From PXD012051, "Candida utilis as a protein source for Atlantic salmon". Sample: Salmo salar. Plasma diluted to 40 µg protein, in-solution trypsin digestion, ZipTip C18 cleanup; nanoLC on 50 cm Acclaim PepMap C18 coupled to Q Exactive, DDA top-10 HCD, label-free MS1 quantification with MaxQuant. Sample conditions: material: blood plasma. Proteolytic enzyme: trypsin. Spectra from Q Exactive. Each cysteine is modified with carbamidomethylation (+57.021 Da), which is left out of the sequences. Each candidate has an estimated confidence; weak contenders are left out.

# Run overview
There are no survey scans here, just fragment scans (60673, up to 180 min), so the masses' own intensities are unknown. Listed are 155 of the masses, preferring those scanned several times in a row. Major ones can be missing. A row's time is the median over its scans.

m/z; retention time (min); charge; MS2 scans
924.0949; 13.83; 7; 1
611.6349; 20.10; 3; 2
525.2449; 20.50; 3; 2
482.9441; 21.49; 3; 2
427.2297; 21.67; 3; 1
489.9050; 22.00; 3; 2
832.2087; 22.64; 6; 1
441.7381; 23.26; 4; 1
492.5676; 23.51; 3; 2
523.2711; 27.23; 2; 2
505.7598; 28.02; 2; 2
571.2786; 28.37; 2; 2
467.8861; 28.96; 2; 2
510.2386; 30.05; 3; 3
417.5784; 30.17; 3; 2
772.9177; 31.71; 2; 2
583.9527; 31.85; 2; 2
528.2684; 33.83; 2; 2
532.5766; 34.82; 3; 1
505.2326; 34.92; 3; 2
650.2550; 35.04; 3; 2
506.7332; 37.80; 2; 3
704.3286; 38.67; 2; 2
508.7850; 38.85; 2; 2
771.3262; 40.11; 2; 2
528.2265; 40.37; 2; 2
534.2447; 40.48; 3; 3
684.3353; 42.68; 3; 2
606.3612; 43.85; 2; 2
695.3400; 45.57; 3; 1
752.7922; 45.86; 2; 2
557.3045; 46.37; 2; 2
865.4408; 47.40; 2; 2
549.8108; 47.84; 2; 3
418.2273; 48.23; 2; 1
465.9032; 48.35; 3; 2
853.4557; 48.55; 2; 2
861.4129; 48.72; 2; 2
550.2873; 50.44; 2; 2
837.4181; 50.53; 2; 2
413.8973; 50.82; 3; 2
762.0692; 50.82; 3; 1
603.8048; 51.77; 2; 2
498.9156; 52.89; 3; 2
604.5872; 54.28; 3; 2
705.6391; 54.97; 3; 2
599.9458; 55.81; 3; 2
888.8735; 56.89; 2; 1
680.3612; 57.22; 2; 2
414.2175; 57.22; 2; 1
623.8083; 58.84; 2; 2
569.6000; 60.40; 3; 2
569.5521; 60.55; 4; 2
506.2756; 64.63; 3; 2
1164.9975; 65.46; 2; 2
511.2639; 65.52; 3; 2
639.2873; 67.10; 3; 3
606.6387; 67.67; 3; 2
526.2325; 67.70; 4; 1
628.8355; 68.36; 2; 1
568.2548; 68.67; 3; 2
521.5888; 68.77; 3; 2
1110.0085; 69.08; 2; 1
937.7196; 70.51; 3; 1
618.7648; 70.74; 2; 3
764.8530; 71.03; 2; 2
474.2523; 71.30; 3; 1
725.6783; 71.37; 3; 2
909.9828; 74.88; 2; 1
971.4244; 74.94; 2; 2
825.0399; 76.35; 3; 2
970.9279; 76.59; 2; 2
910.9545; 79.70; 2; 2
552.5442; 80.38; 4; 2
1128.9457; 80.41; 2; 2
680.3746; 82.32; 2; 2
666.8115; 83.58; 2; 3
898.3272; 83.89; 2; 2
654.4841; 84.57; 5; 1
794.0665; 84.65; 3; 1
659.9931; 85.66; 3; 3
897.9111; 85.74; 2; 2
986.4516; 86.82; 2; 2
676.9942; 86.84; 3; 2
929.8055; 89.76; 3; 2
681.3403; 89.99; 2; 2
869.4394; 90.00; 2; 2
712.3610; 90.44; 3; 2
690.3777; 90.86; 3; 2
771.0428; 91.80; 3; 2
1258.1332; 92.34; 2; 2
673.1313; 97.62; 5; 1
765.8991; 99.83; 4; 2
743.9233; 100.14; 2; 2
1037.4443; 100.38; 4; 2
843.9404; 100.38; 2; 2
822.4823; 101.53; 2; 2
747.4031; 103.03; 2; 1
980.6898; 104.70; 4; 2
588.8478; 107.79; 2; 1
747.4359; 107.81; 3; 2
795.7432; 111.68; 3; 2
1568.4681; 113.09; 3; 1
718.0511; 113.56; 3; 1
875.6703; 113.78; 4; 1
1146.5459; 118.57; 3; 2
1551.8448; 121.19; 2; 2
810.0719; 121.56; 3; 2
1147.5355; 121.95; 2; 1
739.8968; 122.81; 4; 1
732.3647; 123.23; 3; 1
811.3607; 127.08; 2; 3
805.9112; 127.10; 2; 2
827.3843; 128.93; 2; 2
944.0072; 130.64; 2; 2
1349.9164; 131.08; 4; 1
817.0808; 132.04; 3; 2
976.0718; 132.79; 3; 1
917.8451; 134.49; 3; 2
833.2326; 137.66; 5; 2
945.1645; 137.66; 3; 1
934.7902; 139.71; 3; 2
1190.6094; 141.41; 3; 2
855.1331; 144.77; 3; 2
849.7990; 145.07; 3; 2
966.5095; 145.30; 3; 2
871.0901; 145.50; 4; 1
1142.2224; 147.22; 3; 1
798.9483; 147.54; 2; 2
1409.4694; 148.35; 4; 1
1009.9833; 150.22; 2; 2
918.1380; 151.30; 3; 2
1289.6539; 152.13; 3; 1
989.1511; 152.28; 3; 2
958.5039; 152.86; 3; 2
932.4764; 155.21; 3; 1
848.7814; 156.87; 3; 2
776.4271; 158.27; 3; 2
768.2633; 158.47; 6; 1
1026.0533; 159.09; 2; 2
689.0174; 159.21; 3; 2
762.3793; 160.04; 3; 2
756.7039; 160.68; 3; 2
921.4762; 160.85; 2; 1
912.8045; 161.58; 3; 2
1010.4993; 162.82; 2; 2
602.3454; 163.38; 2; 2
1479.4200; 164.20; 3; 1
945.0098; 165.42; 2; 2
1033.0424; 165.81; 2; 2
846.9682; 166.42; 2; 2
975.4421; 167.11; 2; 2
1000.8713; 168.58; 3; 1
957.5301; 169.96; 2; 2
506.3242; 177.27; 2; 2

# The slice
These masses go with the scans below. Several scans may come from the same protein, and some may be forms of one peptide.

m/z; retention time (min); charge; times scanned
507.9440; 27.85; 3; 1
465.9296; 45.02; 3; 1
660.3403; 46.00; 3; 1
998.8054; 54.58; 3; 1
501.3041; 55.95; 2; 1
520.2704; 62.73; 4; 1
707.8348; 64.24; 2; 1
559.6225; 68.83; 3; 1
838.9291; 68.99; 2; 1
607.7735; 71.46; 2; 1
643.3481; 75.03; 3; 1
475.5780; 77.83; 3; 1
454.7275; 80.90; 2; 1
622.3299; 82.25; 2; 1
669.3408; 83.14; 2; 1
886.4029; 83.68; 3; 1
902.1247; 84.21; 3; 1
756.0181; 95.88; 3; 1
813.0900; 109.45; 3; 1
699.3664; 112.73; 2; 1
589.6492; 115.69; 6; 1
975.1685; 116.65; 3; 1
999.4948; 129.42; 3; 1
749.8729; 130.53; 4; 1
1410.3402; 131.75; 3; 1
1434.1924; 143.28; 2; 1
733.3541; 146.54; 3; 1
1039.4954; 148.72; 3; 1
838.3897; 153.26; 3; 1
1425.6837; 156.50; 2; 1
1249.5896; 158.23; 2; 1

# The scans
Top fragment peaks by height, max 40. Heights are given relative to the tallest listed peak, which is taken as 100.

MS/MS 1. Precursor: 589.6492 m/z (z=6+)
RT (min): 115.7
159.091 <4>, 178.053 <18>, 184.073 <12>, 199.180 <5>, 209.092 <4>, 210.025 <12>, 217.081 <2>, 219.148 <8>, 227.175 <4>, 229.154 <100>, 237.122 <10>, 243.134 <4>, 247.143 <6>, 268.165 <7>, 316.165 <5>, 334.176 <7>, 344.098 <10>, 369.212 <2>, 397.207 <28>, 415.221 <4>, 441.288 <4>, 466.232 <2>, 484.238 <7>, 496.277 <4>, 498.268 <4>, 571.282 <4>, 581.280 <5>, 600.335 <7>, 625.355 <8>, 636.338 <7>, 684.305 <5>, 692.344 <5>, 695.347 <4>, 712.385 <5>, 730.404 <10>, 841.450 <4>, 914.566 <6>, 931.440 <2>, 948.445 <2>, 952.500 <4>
What each peak is: -
Rank 1: not identified

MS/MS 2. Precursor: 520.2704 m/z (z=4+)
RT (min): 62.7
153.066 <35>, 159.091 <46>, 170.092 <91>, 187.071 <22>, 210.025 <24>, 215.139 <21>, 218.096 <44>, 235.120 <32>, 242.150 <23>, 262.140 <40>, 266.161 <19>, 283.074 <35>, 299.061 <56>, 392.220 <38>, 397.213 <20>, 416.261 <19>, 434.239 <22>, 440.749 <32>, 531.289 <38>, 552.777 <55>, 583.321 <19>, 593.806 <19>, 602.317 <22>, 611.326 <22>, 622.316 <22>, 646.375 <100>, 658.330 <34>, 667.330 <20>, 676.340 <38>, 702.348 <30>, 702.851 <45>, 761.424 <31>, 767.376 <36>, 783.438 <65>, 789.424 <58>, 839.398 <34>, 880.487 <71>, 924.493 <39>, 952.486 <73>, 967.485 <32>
What each peak is:
262.14 → y2+
646.38 → y6+
783.44 → y7+
392.22 → y7++
880.49 → y8+
440.75 → y8++
611.33 → y16+++
218.10 → a2+
Rank 1: NMATRPYSIYPHGLTIDK with an M+1 precursor, probability 90%
From: ferroxidase (f5, A0A1S3NXF1)

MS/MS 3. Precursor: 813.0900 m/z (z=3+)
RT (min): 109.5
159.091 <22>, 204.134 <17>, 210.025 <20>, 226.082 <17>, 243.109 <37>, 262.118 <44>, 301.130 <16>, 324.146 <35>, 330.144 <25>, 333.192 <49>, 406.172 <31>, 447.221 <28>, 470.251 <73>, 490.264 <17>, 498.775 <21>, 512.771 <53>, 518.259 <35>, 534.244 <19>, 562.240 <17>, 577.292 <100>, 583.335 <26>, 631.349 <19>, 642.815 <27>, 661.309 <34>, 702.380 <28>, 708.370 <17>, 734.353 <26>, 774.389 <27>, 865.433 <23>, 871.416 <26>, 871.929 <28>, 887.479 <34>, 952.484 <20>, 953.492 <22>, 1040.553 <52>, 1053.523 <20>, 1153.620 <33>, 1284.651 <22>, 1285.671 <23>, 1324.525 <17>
What each peak is:
333.19 → y2+
470.25 → y3+
583.34 → y4+
1040.55 → y8+
262.12 → b2+
562.24 → b4+
661.31 → b5+
774.39 → b6+
887.48 → b7+
512.77 → b8++
577.29 → b9++
642.82 → b10++
871.42 → b14++
734.35 → b12-NH3++
534.24 → a4+
301.13 → internal YH
324.15 → internal HW
159.09 → immonium W
Rank 1: FNYHVLLHEMISQEIIHWK, probability 99%
From: Latexin (LXN, B5X2I6)

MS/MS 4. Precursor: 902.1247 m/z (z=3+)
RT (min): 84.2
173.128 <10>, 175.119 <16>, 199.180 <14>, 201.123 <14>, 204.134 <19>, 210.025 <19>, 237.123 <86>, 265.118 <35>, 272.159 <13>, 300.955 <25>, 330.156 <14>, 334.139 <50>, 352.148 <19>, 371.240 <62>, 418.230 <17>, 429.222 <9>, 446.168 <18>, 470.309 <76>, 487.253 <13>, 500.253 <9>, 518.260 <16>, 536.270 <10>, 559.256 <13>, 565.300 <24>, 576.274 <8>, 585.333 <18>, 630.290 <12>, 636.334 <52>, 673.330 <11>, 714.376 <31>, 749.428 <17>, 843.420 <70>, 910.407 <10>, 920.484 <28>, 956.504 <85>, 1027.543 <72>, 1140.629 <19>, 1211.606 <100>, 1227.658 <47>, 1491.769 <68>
What each peak is: -
Rank 1: none found

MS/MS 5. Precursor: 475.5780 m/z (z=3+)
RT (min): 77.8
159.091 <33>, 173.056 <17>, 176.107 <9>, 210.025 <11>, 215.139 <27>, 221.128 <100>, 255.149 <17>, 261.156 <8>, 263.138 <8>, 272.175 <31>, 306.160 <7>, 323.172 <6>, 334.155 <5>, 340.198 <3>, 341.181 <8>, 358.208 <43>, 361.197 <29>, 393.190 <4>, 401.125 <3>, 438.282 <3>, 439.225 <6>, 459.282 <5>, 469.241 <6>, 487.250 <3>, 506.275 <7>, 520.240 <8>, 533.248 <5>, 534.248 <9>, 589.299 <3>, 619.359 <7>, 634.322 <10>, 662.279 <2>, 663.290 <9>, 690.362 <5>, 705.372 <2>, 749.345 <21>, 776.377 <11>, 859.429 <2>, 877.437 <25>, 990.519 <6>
What each peak is:
261.16 → y2+
358.21 → y3+
487.25 → y4+
634.32 → y5+
749.35 → y6+
877.44 → y7+
439.23 → y7++
990.52 → y8+
340.20 → y3-H2O+
341.18 → y3-NH3+
469.24 → y4-H2O+
859.43 → y7-H2O+
221.13 → a2+
306.16 → internal FW-CO
334.16 → internal FW
520.24 → internal KDFE
159.09 → immonium W
Rank 1: TFWIKDFEPNK, probability 99%
From: Beta-2-glycoprotein 1 (LOC106564885, A0A1S3L8Q0)

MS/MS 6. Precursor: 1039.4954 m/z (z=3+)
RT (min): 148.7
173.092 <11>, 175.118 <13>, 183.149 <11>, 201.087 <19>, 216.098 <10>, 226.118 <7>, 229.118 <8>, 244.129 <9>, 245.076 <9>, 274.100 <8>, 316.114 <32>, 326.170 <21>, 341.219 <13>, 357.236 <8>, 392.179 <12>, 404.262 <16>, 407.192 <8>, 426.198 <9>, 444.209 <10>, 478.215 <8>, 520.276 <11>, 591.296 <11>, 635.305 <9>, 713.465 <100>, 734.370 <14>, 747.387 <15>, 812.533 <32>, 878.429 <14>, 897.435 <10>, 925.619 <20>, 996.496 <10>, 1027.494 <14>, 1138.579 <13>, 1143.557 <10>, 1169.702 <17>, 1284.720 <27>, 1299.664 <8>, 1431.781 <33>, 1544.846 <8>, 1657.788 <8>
What each peak is:
478.22 → y4+
591.30 → y5+
747.39 → y7+
878.43 → y8+
1138.58 → y10+
216.10 → b3+
444.21 → b5+
173.09 → y3-H2O++
426.20 → b5-H2O+
Rank 1: AGSLDVSGEQVMFHQEYVFLMGVLDESK with an M+1 precursor, probability 85%
From: ferroxidase (f5, A0A1S3NXF1)

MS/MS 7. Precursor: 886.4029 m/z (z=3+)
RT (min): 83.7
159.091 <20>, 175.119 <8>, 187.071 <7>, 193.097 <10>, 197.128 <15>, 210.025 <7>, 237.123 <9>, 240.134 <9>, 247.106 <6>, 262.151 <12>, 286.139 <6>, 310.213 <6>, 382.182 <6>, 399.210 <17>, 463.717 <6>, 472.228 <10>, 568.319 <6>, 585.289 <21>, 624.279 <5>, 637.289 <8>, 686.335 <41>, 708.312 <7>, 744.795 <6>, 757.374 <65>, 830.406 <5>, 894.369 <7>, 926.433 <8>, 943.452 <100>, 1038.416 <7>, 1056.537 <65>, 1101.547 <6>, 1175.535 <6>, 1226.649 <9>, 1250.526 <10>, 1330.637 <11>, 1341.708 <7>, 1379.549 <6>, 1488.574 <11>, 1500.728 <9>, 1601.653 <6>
What each peak is:
175.12 → y1+
262.15 → y2+
399.21 → y3+
585.29 → y4+
686.34 → y5+
757.37 → y6+
943.45 → y7+
472.23 → y7++
1056.54 → y8+
1226.65 → y10+
637.29 → b5+
382.18 → y3-NH3+
926.43 → y7-NH3+
463.72 → y7-NH3++
247.11 → b2-H2O+
237.12 → a2+
187.07 → internal DA
159.09 → immonium W
Rank 1: YTEKDAGESGYDNGIIWATWHSR with an M+1 precursor, probability 90%
From: Fibrinogen gamma chain (fgg, A0A1S3RF10)

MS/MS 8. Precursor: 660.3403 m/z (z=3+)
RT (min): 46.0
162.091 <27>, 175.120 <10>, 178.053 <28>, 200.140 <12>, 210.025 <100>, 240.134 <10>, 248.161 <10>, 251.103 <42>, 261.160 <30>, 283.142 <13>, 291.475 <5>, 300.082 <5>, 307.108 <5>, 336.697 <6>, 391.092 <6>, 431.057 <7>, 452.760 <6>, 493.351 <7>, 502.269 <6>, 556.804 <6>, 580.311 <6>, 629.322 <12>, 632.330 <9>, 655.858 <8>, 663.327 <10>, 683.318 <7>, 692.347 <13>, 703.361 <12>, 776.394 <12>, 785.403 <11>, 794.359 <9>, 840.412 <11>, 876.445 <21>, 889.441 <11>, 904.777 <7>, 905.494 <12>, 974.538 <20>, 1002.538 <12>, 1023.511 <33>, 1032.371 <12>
What each peak is:
248.16 → y2+
840.41 → y8+
876.45 → y16++
889.44 → b8+
1002.54 → b9+
663.33 → b12++
785.40 → b7-NH3+
776.39 → b15-NH3++
200.14 → a2+
974.54 → a9+
Rank 1: NLASRPYSLHAN(deam)GVSYTK, probability 70%
From: ferroxidase (f5, A0A1S3NXF1), if the peptide is right

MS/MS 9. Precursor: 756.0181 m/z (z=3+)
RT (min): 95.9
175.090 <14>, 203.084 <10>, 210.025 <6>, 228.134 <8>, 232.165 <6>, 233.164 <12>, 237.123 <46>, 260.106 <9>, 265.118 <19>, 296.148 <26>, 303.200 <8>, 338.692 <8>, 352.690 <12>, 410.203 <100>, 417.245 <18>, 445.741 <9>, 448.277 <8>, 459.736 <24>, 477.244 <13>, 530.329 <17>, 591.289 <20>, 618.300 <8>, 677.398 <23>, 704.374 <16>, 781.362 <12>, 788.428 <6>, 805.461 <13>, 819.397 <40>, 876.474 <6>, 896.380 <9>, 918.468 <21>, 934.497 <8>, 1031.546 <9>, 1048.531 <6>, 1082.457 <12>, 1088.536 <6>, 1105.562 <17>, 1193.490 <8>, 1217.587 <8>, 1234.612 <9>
What each peak is:
618.30 → y6+
781.36 → y7+
896.38 → y8+
1082.46 → y9+
265.12 → b2+
1193.49 → y10-NH3+
237.12 → a2+
Rank 1: TYFITAEEVQWDYGGYGHK with an M+2 precursor, probability 90%
From: ferroxidase (f5, A0A1S3NXF1)

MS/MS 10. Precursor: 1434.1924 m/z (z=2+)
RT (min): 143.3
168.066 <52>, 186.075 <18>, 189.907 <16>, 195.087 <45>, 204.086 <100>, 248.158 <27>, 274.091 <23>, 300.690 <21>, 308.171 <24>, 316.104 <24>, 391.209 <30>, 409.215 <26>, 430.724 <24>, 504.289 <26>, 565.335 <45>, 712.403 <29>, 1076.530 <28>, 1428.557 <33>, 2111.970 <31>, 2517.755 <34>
What each peak is:
248.16 → y2+
565.34 → y5+
712.40 → y6+
195.09 → b2+
308.17 → b3+
409.22 → b4+
391.21 → b4-H2O+
504.29 → b5-H2O+
Rank 1: HGITIM(ox)NQIDECVGNLDDLFGFLTK with an M+1 precursor, probability 85%
From: Alpha-globin (Q91990)

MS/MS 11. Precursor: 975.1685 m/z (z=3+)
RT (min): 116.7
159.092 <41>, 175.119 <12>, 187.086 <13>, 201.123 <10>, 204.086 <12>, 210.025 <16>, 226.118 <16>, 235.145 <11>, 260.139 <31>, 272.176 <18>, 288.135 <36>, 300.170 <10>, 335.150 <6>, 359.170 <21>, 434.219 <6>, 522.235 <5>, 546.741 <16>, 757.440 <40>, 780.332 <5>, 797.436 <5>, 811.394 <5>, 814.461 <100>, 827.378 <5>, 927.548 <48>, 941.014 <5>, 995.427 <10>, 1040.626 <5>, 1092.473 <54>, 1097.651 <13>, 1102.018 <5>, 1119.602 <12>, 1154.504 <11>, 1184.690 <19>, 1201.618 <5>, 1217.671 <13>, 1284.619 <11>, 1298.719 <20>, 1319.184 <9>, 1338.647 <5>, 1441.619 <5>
What each peak is:
175.12 → y1+
335.15 → y2+
434.22 → y3+
757.44 → y6+
814.46 → y7+
927.55 → y8+
1040.63 → y9+
1097.65 → y10+
1184.69 → y11+
1298.72 → y12+
941.01 → y17++
1119.60 → y21++
288.14 → b2+
359.17 → b3+
522.24 → b4+
797.44 → y7-NH3+
260.14 → a2+
159.09 → immonium W
Rank 1: TWAYYSGVNPEKDINSGLIGPLLVCR with an M+1 precursor, probability 99%
From: ferroxidase (f5, A0A1S3NXF1)

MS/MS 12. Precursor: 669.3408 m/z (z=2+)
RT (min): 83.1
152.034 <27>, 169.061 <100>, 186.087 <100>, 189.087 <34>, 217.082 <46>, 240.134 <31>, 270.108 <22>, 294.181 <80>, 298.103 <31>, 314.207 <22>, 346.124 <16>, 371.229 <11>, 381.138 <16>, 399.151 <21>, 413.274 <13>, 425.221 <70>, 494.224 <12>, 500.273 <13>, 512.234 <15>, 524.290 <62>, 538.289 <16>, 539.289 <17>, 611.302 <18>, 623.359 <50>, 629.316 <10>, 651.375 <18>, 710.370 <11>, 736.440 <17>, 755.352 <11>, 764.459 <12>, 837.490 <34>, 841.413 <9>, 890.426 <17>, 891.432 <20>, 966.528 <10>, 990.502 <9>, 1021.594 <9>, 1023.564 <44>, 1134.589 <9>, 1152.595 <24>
What each peak is:
294.18 → y2+
425.22 → y3+
524.29 → y4+
623.36 → y5+
736.44 → y6+
837.49 → y7+
966.53 → y8+
1152.60 → y10+
186.09 → b2+
1134.59 → y10-H2O+
169.06 → b2-NH3+
298.10 → b3-NH3+
314.21 → internal TIV
413.27 → internal TIVV
Rank 1: GQEGETIVVMFK, probability 99%
From: ferroxidase (f5, A0A1S3NXF1)

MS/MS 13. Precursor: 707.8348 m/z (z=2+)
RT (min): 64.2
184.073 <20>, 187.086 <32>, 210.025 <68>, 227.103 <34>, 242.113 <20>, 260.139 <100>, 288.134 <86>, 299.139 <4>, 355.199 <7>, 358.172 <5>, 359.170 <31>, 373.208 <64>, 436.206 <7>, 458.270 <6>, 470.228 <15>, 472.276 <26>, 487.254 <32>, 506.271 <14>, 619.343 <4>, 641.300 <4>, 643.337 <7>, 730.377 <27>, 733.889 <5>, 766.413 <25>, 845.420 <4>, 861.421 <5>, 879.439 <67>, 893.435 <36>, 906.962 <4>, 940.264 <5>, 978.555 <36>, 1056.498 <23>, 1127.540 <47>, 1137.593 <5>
What each peak is:
373.21 → y3+
487.25 → y4+
643.34 → y6+
730.38 → y7+
893.44 → y8+
1056.50 → y9+
1127.54 → y10+
288.13 → b2+
359.17 → b3+
355.20 → y3-H2O+
470.23 → y4-NH3+
260.14 → a2+
227.10 → internal PE
358.17 → internal SGVN
Rank 1: TWAYYSGVNPEK, probability 99%
From: ferroxidase (f5, A0A1S3NXF1)

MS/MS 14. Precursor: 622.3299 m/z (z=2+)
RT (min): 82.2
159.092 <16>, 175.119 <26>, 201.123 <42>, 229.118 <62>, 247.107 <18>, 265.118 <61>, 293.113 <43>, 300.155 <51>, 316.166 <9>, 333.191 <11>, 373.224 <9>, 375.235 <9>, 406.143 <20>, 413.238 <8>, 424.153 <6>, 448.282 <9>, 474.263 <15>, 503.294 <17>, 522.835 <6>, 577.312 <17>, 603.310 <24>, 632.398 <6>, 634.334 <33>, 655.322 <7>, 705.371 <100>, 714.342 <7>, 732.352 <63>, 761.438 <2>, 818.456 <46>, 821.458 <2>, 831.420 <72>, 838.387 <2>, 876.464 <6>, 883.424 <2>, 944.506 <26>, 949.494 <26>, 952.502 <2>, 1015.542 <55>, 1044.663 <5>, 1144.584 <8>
What each peak is:
175.12 → y1+
474.26 → y4+
603.31 → y5+
732.35 → y6+
831.42 → y7+
944.51 → y8+
1015.54 → y9+
1144.58 → y10+
229.12 → b2+
300.16 → b3+
413.24 → b4+
714.34 → y6-H2O+
201.12 → a2+
Rank 1: VEALVEELEGR, probability 99%
From: ferroxidase (f5, A0A1S3NXF1)
Likely co-fragmented peptide: EYMIAMQSLR, 2+, precursor 621.30. Ions: b2+ 293.11, y3+ 375.24, b3+ 424.15, y4+ 503.29, y5+ 634.33, y6+ 705.37, y7+ 818.46, y8+ 949.49

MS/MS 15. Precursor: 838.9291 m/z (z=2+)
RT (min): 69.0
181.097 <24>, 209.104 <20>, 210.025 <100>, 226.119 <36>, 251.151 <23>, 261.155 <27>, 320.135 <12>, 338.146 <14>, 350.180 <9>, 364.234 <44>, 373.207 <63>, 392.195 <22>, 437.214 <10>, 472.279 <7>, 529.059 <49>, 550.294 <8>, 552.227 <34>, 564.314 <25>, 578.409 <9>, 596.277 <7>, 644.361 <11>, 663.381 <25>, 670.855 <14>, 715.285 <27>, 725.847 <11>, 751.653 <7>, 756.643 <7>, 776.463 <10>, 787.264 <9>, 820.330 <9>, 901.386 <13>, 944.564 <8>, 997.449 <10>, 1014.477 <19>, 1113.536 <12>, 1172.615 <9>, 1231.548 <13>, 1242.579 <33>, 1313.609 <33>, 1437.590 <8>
What each peak is:
261.16 → y2+
392.20 → y3+
552.23 → y4+
715.29 → y5+
901.39 → y7+
1014.48 → y8+
1113.54 → y9+
1242.58 → y10+
1313.61 → y11+
725.85 → y12++
364.23 → b3+
564.31 → b5+
663.38 → b6+
776.46 → b7+
997.45 → y8-NH3+
944.56 → b9-H2O+
209.10 → internal HA
251.15 → internal LH
320.14 → internal HAE-H2O
338.15 → internal HAE
437.21 → internal HAEV
Rank 1: ILHAEVISVYCMNK, probability 99%
From: Beta-2-glycoprotein 1 (LOC106564885, A0A1S3L8Q0)

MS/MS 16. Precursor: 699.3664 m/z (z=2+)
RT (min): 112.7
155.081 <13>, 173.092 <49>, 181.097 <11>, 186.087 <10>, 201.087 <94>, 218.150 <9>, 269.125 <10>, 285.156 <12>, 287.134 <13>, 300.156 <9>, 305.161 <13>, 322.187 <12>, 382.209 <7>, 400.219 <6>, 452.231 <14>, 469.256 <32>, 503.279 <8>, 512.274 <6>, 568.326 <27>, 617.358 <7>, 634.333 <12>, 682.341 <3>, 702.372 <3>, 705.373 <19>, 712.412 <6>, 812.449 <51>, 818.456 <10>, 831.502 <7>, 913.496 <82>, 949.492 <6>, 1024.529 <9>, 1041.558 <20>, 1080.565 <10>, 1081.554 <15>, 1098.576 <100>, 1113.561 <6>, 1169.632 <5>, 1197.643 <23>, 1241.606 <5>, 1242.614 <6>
What each peak is:
322.19 → y2+
469.26 → y3+
568.33 → y4+
812.45 → y6+
913.50 → y7+
1041.56 → y8+
1098.58 → y9+
1197.64 → y10+
201.09 → b2+
300.16 → b3+
305.16 → y2-NH3+
452.23 → y3-NH3+
1024.53 → y8-NH3+
512.27 → y8-H2O++
1080.57 → y9-H2O+
1081.55 → y9-NH3+
682.34 → b7-NH3+
173.09 → a2+
186.09 → internal GQ
269.13 → internal GQT-H2O
285.16 → internal VGQ
287.13 → internal GQT
400.22 → internal GQTI
Rank 1: AEVGQTIMVFFR, probability 99%
From: ferroxidase (f5, A0A1S3NXF1)

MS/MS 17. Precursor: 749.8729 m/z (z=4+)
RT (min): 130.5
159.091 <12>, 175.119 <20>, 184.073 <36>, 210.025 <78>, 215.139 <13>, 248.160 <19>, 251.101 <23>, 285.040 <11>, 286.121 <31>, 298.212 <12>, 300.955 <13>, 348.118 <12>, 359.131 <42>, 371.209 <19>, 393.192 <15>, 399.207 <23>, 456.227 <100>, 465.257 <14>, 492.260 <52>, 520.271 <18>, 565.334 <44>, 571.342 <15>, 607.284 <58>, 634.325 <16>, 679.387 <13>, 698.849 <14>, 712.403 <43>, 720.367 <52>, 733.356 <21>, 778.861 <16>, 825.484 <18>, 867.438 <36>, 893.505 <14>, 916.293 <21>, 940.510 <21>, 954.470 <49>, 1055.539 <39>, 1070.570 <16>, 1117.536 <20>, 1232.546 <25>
What each peak is:
248.16 → y2+
565.33 → y5+
712.40 → y6+
825.48 → y7+
940.51 → y8+
1055.54 → y9+
520.27 → b9++
634.33 → b11++
698.85 → b12++
778.86 → b13++
Rank 1: KHGITIM(ox)NQIDECVGNLDDLFGFLTK with an M+2 precursor, probability 75% or KHGITIM(ox)NQIDECVGN(deam)LDDLFGFLTK with an M+1 precursor, probability 10% or KH(ox)GITIMNQIDECVGNLDDLFGFLTK with an M+2 precursor, probability 5%
From: Alpha-globin (Q91990)

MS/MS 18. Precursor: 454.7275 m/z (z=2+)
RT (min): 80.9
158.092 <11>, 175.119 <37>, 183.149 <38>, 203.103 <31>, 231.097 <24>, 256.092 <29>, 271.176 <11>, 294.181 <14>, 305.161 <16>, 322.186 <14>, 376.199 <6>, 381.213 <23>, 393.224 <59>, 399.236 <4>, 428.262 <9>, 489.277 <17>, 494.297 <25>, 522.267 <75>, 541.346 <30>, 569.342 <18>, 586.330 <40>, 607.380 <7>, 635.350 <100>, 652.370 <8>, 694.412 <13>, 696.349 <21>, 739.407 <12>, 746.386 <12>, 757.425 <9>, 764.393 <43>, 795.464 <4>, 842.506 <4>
What each peak is: -
Rank 1: unassigned

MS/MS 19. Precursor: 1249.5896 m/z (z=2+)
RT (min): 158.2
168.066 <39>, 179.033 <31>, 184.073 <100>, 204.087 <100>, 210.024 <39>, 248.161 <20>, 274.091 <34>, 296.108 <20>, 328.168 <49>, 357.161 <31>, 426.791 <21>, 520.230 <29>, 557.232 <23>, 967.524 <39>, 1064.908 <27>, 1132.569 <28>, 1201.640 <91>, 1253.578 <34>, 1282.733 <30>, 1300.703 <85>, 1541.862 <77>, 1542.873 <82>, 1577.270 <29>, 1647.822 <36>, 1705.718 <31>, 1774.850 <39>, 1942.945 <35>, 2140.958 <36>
What each peak is:
967.52 → y8+
1201.64 → y10+
1300.70 → y11+
1774.85 → y14+
328.17 → b3+
Rank 1: MPVCYAQCWVYAAVFNTFLR with an M+2 precursor, probability 85%
From: protein-glutamine gamma-glutamyltransferase (F13A, C0H9Z9)

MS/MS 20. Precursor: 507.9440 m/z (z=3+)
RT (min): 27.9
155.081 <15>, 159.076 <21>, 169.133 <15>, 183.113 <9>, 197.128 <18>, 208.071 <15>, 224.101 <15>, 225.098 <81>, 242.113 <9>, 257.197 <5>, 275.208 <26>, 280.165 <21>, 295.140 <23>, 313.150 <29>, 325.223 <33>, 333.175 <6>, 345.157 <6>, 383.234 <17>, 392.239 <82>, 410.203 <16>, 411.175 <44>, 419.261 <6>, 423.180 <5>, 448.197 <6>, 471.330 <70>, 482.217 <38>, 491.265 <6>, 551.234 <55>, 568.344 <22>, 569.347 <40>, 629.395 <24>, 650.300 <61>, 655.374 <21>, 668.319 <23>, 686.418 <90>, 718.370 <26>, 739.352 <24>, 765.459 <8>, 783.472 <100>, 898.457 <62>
What each peak is:
275.21 → y2+
471.33 → y4+
629.40 → y6+
686.42 → y7+
783.47 → y8+
392.24 → y8++
225.10 → b2+
411.18 → b3+
482.22 → b4+
668.32 → b6+
739.35 → b7+
257.20 → y2-H2O+
765.46 → y8-H2O+
383.23 → y8-H2O++
551.23 → b5-H2O+
650.30 → b6-H2O+
155.08 → internal PG
159.08 → internal AS
169.13 → internal PV-CO
197.13 → internal PV
224.10 → internal PGS-H2O
242.11 → internal PGS
313.15 → internal APGS
325.22 → internal PVK
345.16 → internal WAS
410.20 → internal PGSAP
Rank 1: SHWASVAPGSAPVKK, probability 99%
From: Alpha-globin (Q91990)

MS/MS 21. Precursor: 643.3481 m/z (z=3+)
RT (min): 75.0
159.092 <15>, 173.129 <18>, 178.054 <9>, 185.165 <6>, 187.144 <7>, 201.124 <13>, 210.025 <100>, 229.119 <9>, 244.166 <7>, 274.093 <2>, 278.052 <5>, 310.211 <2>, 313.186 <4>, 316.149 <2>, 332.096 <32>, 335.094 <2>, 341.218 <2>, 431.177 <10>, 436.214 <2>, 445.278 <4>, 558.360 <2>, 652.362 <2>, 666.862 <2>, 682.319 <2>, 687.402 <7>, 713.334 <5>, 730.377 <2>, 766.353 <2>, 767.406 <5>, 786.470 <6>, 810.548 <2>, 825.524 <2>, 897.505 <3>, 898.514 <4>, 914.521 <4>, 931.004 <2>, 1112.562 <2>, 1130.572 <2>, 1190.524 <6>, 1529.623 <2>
What each peak is:
445.28 → y4+
558.36 → y5+
687.40 → y6+
786.47 → y7+
914.52 → y8+
713.33 → b6+
897.51 → y8-NH3+
159.09 → immonium W
898.51 → y8-NH3+ isotope
Rank 1: NNNKNQWLQVELAQVK with an M+2 precursor, probability 90%
From: ferroxidase (f5, A0A1S3NXF1)

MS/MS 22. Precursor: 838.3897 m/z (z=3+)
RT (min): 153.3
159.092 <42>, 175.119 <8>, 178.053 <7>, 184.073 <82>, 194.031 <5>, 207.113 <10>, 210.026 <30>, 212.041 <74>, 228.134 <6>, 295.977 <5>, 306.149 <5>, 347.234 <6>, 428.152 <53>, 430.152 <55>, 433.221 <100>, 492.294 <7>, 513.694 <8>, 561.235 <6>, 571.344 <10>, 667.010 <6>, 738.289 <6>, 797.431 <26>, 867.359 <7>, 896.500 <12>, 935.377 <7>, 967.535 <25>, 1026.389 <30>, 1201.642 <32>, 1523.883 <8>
What each peak is:
175.12 → y1+
797.43 → y6+
896.50 → y7+
967.54 → y8+
1201.64 → y10+
738.29 → b6+
1026.39 → b8+
159.09 → immonium W
Rank 1: M(ox)PVCYAQCWVYAAVFNTFLR with an M+1 precursor, probability 85%
From: protein-glutamine gamma-glutamyltransferase (F13A, C0H9Z9)

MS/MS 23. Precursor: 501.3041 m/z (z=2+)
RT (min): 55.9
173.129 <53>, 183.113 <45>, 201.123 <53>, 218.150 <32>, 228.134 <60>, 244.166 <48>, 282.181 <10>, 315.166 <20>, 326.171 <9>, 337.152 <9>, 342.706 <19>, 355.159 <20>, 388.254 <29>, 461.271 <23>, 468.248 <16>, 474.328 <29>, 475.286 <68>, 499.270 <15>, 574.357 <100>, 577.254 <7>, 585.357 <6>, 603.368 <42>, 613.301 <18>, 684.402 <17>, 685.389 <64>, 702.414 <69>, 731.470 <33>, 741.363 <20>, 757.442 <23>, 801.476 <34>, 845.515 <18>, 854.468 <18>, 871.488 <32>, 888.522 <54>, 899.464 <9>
What each peak is:
218.15 → y2+
388.25 → y4+
475.29 → y5+
574.36 → y6+
702.41 → y7+
801.48 → y8+
888.52 → y9+
201.12 → b2+
684.40 → y7-H2O+
685.39 → y7-NH3+
342.71 → y7-H2O++
871.49 → y9-NH3+
183.11 → b2-H2O+
282.18 → b3-H2O+
173.13 → a2+
228.13 → internal VQ
315.17 → internal SVQ
Rank 1: LSVQVSGLAK, probability 99%
From: protein-glutamine gamma-glutamyltransferase (F13A, C0H9Z9)

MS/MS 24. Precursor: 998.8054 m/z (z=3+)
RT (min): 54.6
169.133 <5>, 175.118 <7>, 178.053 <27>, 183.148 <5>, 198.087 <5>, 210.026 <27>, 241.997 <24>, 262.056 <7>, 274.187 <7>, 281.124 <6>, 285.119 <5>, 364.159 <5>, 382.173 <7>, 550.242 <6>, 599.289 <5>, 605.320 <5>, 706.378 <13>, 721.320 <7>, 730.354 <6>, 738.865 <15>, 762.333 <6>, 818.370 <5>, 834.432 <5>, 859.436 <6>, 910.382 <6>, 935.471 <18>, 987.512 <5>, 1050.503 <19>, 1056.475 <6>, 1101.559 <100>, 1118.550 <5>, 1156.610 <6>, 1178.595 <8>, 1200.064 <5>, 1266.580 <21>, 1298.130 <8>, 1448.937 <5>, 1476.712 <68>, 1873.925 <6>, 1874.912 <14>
What each peak is:
175.12 → y1+
274.19 → y2+
605.32 → y5+
706.38 → y6+
834.43 → y7+
935.47 → y8+
1050.50 → y9+
1266.58 → y11+
1476.71 → y13+
738.87 → y13++
1874.91 → y17+
1200.06 → y22++
1298.13 → y24++
730.35 → y13-NH3++
285.12 → b4-H2O+
382.17 → b5-H2O+
Rank 1: TGSGPPVGSDQHPN(deam)SVPLSEDTQTTTEVR, probability 70% or TGSGPPVGSDQ(deam)HPNSVPLSEDTQTTTEVR, probability 10% or TGSGPPVGSDQHPNSVPLSEDTQTTTEVR with an M+1 precursor, probability 5%
From: Latexin (LXN, B5X2I6)

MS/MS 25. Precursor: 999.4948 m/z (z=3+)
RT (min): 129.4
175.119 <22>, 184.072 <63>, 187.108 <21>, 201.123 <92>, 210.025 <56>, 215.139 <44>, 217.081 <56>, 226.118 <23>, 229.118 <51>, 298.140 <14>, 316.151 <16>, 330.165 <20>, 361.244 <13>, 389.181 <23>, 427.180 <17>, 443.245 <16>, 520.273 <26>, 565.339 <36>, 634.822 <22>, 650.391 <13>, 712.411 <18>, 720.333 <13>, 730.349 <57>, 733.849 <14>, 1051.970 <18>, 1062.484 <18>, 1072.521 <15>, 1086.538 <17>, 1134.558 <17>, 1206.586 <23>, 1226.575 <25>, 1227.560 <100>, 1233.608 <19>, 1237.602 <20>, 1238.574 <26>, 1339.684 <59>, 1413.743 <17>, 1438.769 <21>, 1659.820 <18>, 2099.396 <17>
What each peak is:
361.24 → y3+
565.34 → y5+
712.41 → y6+
1339.68 → y12+
1438.77 → y13+
650.39 → b6+
520.27 → b9++
1206.59 → b21-H2O++
Rank 1: KHGITIM(ox)NQIDECVGNLDDLFGFLTK with an M+2 precursor, probability 80% or KHGITIM(ox)N(deam)QIDECVGNLDDLFGFLTK with an M+1 precursor, probability 5%
Either deamidation, or the instrument picked a heavier isotope.
From: Alpha-globin (Q91990)

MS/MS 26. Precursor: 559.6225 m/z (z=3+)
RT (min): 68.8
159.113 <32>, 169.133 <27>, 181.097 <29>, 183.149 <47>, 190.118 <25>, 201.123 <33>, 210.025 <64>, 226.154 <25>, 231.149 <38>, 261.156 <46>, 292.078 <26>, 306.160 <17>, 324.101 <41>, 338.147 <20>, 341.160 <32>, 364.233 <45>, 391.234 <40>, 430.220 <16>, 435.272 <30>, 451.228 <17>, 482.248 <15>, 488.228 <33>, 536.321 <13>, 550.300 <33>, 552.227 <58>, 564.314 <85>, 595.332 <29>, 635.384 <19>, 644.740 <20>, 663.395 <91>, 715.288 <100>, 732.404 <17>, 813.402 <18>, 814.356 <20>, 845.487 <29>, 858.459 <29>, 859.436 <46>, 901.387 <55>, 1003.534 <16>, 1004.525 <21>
Same neutral mass as scan 15, at another charge and at about the same time. Shared peaks include scan 15's b3+, b5+, y2+, y4+, y5+ and y7+.
What each peak is:
261.16 → y2+
552.23 → y4+
715.29 → y5+
814.36 → y6+
901.39 → y7+
364.23 → b3+
435.27 → b4+
564.31 → b5+
845.49 → b8-H2O+
536.32 → a5+
338.15 → internal HAE
451.23 → internal LHAE
Rank 1: ILHAEVISVYCMNK, probability 99%
From: Beta-2-glycoprotein 1 (LOC106564885, A0A1S3L8Q0)

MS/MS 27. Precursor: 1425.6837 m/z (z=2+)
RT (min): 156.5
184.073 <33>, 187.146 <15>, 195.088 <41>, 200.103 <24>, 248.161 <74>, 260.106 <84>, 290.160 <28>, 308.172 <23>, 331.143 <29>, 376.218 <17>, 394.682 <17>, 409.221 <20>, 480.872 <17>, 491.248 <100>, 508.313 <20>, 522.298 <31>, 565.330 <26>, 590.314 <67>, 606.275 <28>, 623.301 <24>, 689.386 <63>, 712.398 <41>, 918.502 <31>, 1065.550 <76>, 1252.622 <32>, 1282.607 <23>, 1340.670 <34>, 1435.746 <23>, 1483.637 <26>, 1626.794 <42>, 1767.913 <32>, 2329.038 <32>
What each peak is:
248.16 → y2+
508.31 → y4+
565.33 → y5+
712.40 → y6+
2329.04 → y20+
195.09 → b2+
308.17 → b3+
409.22 → b4+
522.30 → b5+
1252.62 → b11+
290.16 → b3-H2O+
Rank 1: HGITIMNQIDECVGNLDDLFGFLTK, probability 90%
From: Alpha-globin (Q91990)

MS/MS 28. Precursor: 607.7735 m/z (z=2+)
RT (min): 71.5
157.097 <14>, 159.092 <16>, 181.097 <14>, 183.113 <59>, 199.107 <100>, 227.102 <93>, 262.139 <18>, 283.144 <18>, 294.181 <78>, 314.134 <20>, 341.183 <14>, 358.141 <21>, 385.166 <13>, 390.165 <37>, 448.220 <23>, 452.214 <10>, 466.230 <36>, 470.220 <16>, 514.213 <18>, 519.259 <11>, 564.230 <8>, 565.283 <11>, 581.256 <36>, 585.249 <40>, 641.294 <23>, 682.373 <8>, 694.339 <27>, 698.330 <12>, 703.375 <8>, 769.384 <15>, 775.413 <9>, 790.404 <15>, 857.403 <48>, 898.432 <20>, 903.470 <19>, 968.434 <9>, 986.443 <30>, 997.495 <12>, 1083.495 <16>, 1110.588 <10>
What each peak is:
294.18 → y2+
466.23 → y4+
581.26 → y5+
694.34 → y6+
857.40 → y7+
986.44 → y8+
1083.50 → y9+
358.14 → b3+
448.22 → y4-H2O+
564.23 → y5-NH3+
968.43 → y8-H2O+
390.17 → internal PEY
Rank 1: MPEYIDGDFK, probability 99%
From: ferroxidase (f5, A0A1S3NXF1)

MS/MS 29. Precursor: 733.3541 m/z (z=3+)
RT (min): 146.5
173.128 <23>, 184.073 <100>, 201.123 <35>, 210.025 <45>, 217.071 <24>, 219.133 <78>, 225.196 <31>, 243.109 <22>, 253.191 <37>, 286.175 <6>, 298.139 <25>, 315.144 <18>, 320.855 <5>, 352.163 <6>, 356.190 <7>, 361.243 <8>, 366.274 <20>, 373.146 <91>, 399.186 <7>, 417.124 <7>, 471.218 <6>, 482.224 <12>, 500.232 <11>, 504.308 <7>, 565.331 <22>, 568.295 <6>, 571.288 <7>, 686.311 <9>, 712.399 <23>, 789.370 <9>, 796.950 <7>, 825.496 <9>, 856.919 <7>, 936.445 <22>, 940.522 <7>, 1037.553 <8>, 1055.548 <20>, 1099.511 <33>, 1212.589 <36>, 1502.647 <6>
What each peak is:
361.24 → y3+
565.33 → y5+
712.40 → y6+
825.50 → y7+
940.52 → y8+
1055.55 → y9+
243.11 → b2+
356.19 → b3+
471.22 → b4+
Rank 1: NQIDECVGNLDDLFGFLTK, probability 90%
From: Alpha-globin (Q91990)

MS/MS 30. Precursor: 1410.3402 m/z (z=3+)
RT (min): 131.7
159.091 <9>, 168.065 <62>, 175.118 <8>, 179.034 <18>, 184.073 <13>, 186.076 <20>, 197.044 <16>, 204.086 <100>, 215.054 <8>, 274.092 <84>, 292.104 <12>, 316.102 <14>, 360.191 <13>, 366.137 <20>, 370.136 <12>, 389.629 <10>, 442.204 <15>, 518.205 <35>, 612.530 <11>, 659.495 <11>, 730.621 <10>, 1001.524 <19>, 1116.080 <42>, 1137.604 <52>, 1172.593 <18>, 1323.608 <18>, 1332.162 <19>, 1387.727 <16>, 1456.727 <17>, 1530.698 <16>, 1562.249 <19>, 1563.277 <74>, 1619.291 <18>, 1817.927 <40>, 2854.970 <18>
What each peak is:
175.12 → y1+
1137.60 → y11+
1387.73 → y13+
1817.93 → y16+
1116.08 → y20++
1562.25 → y28++
518.21 → b5+
370.14 → b4-NH3+
159.09 → immonium W
Rank 1: ASNNMVSGNDIPDSYGLMEPGMKPFWHLGGVASSFIMLR with an M+3 precursor, probability 55%
From: Latexin (LXN, B5X2I6), if the peptide is right

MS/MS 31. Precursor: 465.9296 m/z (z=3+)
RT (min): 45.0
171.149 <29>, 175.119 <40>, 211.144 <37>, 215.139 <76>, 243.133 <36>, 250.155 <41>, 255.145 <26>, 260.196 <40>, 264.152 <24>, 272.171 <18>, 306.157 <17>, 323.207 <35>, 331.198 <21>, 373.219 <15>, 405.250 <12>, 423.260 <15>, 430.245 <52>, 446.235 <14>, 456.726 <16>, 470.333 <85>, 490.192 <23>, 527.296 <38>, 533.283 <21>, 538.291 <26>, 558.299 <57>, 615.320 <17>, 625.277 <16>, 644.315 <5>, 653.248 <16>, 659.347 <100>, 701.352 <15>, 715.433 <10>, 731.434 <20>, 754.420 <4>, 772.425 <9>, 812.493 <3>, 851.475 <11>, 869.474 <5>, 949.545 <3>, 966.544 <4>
What each peak is:
175.12 → y1+
272.17 → y2+
373.22 → y3+
558.30 → y5+
659.35 → y6+
772.43 → y7+
966.54 → y9+
430.25 → b4+
527.30 → b5+
264.15 → b5++
255.15 → y2-NH3+
754.42 → y7-H2O+
851.48 → y8-H2O+
323.21 → internal KPP
405.25 → internal PPPI
Rank 1: GFKPPPITGQTPR, probability 99%
From: ferroxidase (f5, A0A1S3NXF1)

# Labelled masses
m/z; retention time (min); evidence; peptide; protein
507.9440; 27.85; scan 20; SHWASVAPGSAPVKK; Alpha-globin (Q91990)
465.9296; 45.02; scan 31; GFKPPPITGQTPR; ferroxidase (A0A1S3NXF1)
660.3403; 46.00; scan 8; NLASRPYSLHAN(deam)GVSYTK (uncertain); ferroxidase (A0A1S3NXF1), if the peptide is right
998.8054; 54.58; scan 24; TGSGPPVGSDQHPN(deam)SVPLSEDTQTTTEVR (modification uncertain); LXN
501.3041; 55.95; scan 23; LSVQVSGLAK; F13A
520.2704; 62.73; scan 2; NMATRPYSIYPHGLTIDK with an M+1 precursor; ferroxidase (A0A1S3NXF1)
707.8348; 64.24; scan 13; TWAYYSGVNPEK; ferroxidase (A0A1S3NXF1)
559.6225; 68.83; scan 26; ILHAEVISVYCMNK; Beta-2-glycoprotein 1 (A0A1S3L8Q0)
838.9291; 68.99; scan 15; ILHAEVISVYCMNK; Beta-2-glycoprotein 1 (A0A1S3L8Q0)
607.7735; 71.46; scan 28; MPEYIDGDFK; ferroxidase (A0A1S3NXF1)
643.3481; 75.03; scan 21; NNNKNQWLQVELAQVK with an M+2 precursor; ferroxidase (A0A1S3NXF1)
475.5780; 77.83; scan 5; TFWIKDFEPNK; Beta-2-glycoprotein 1 (A0A1S3L8Q0)
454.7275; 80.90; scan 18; unknown; -
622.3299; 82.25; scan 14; VEALVEELEGR; ferroxidase (A0A1S3NXF1)
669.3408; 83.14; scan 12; GQEGETIVVMFK; ferroxidase (A0A1S3NXF1)
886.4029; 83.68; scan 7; YTEKDAGESGYDNGIIWATWHSR with an M+1 precursor; fgg
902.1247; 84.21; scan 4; unknown; -
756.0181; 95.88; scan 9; TYFITAEEVQWDYGGYGHK with an M+2 precursor; ferroxidase (A0A1S3NXF1)
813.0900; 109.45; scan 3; FNYHVLLHEMISQEIIHWK; LXN
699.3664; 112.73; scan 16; AEVGQTIMVFFR; ferroxidase (A0A1S3NXF1)
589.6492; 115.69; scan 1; unknown; -
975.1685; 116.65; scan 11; TWAYYSGVNPEKDINSGLIGPLLVCR with an M+1 precursor; ferroxidase (A0A1S3NXF1)
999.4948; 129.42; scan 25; KHGITIM(ox)NQIDECVGNLDDLFGFLTK with an M+2 precursor (uncertain); Alpha-globin (Q91990)
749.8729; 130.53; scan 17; KHGITIM(ox)NQIDECVGNLDDLFGFLTK with an M+2 precursor (modification uncertain); Alpha-globin (Q91990)
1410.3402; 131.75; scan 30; ASNNMVSGNDIPDSYGLMEPGMKPFWHLGGVASSFIMLR with an M+3 precursor (uncertain); LXN, if the peptide is right
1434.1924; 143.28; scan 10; HGITIM(ox)NQIDECVGNLDDLFGFLTK with an M+1 precursor; Alpha-globin (Q91990)
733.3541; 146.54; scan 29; NQIDECVGNLDDLFGFLTK; Alpha-globin (Q91990)
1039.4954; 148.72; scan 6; AGSLDVSGEQVMFHQEYVFLMGVLDESK with an M+1 precursor; ferroxidase (A0A1S3NXF1)
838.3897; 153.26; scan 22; M(ox)PVCYAQCWVYAAVFNTFLR with an M+1 precursor; F13A
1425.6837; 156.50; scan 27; HGITIMNQIDECVGNLDDLFGFLTK; Alpha-globin (Q91990)
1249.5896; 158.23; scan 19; MPVCYAQCWVYAAVFNTFLR with an M+2 precursor; F13A

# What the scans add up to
- Scans 2, 6, 9, 11, 12, 13, 14, 16, 21, 28 and 31: 11 peptides of ferroxidase (f5, A0A1S3NXF1). These scans cover residues 129-140, 232-259, 413-422, 484-501, 954-964, 1302-1314, 1406-1424, 1473-1484, 1550-1575 and 1936-1951 of its 2044 residues. Scan 8 may belong here too.
- Scans 3 and 24: 2 peptides of Latexin (LXN, B5X2I6). These scans cover residues 25-53 and 235-253 of its 286 residues. Scan 30 may belong here too.
- Scans 5, 15 and 26: 2 peptides of Beta-2-glycoprotein 1 (LOC106564885, A0A1S3L8Q0). These scans cover residues 281-305 of its 347 residues.
- Scans 10, 17, 20, 25, 27 and 29: 4 peptides of Alpha-globin (Q91990). These scans cover residues 45-84 of its 119 residues.
- Scans 19, 22 and 23: 2 peptides of protein-glutamine gamma-glutamyltransferase (F13A, C0H9Z9). These scans cover residues 315-334 and 637-646 of its 732 residues.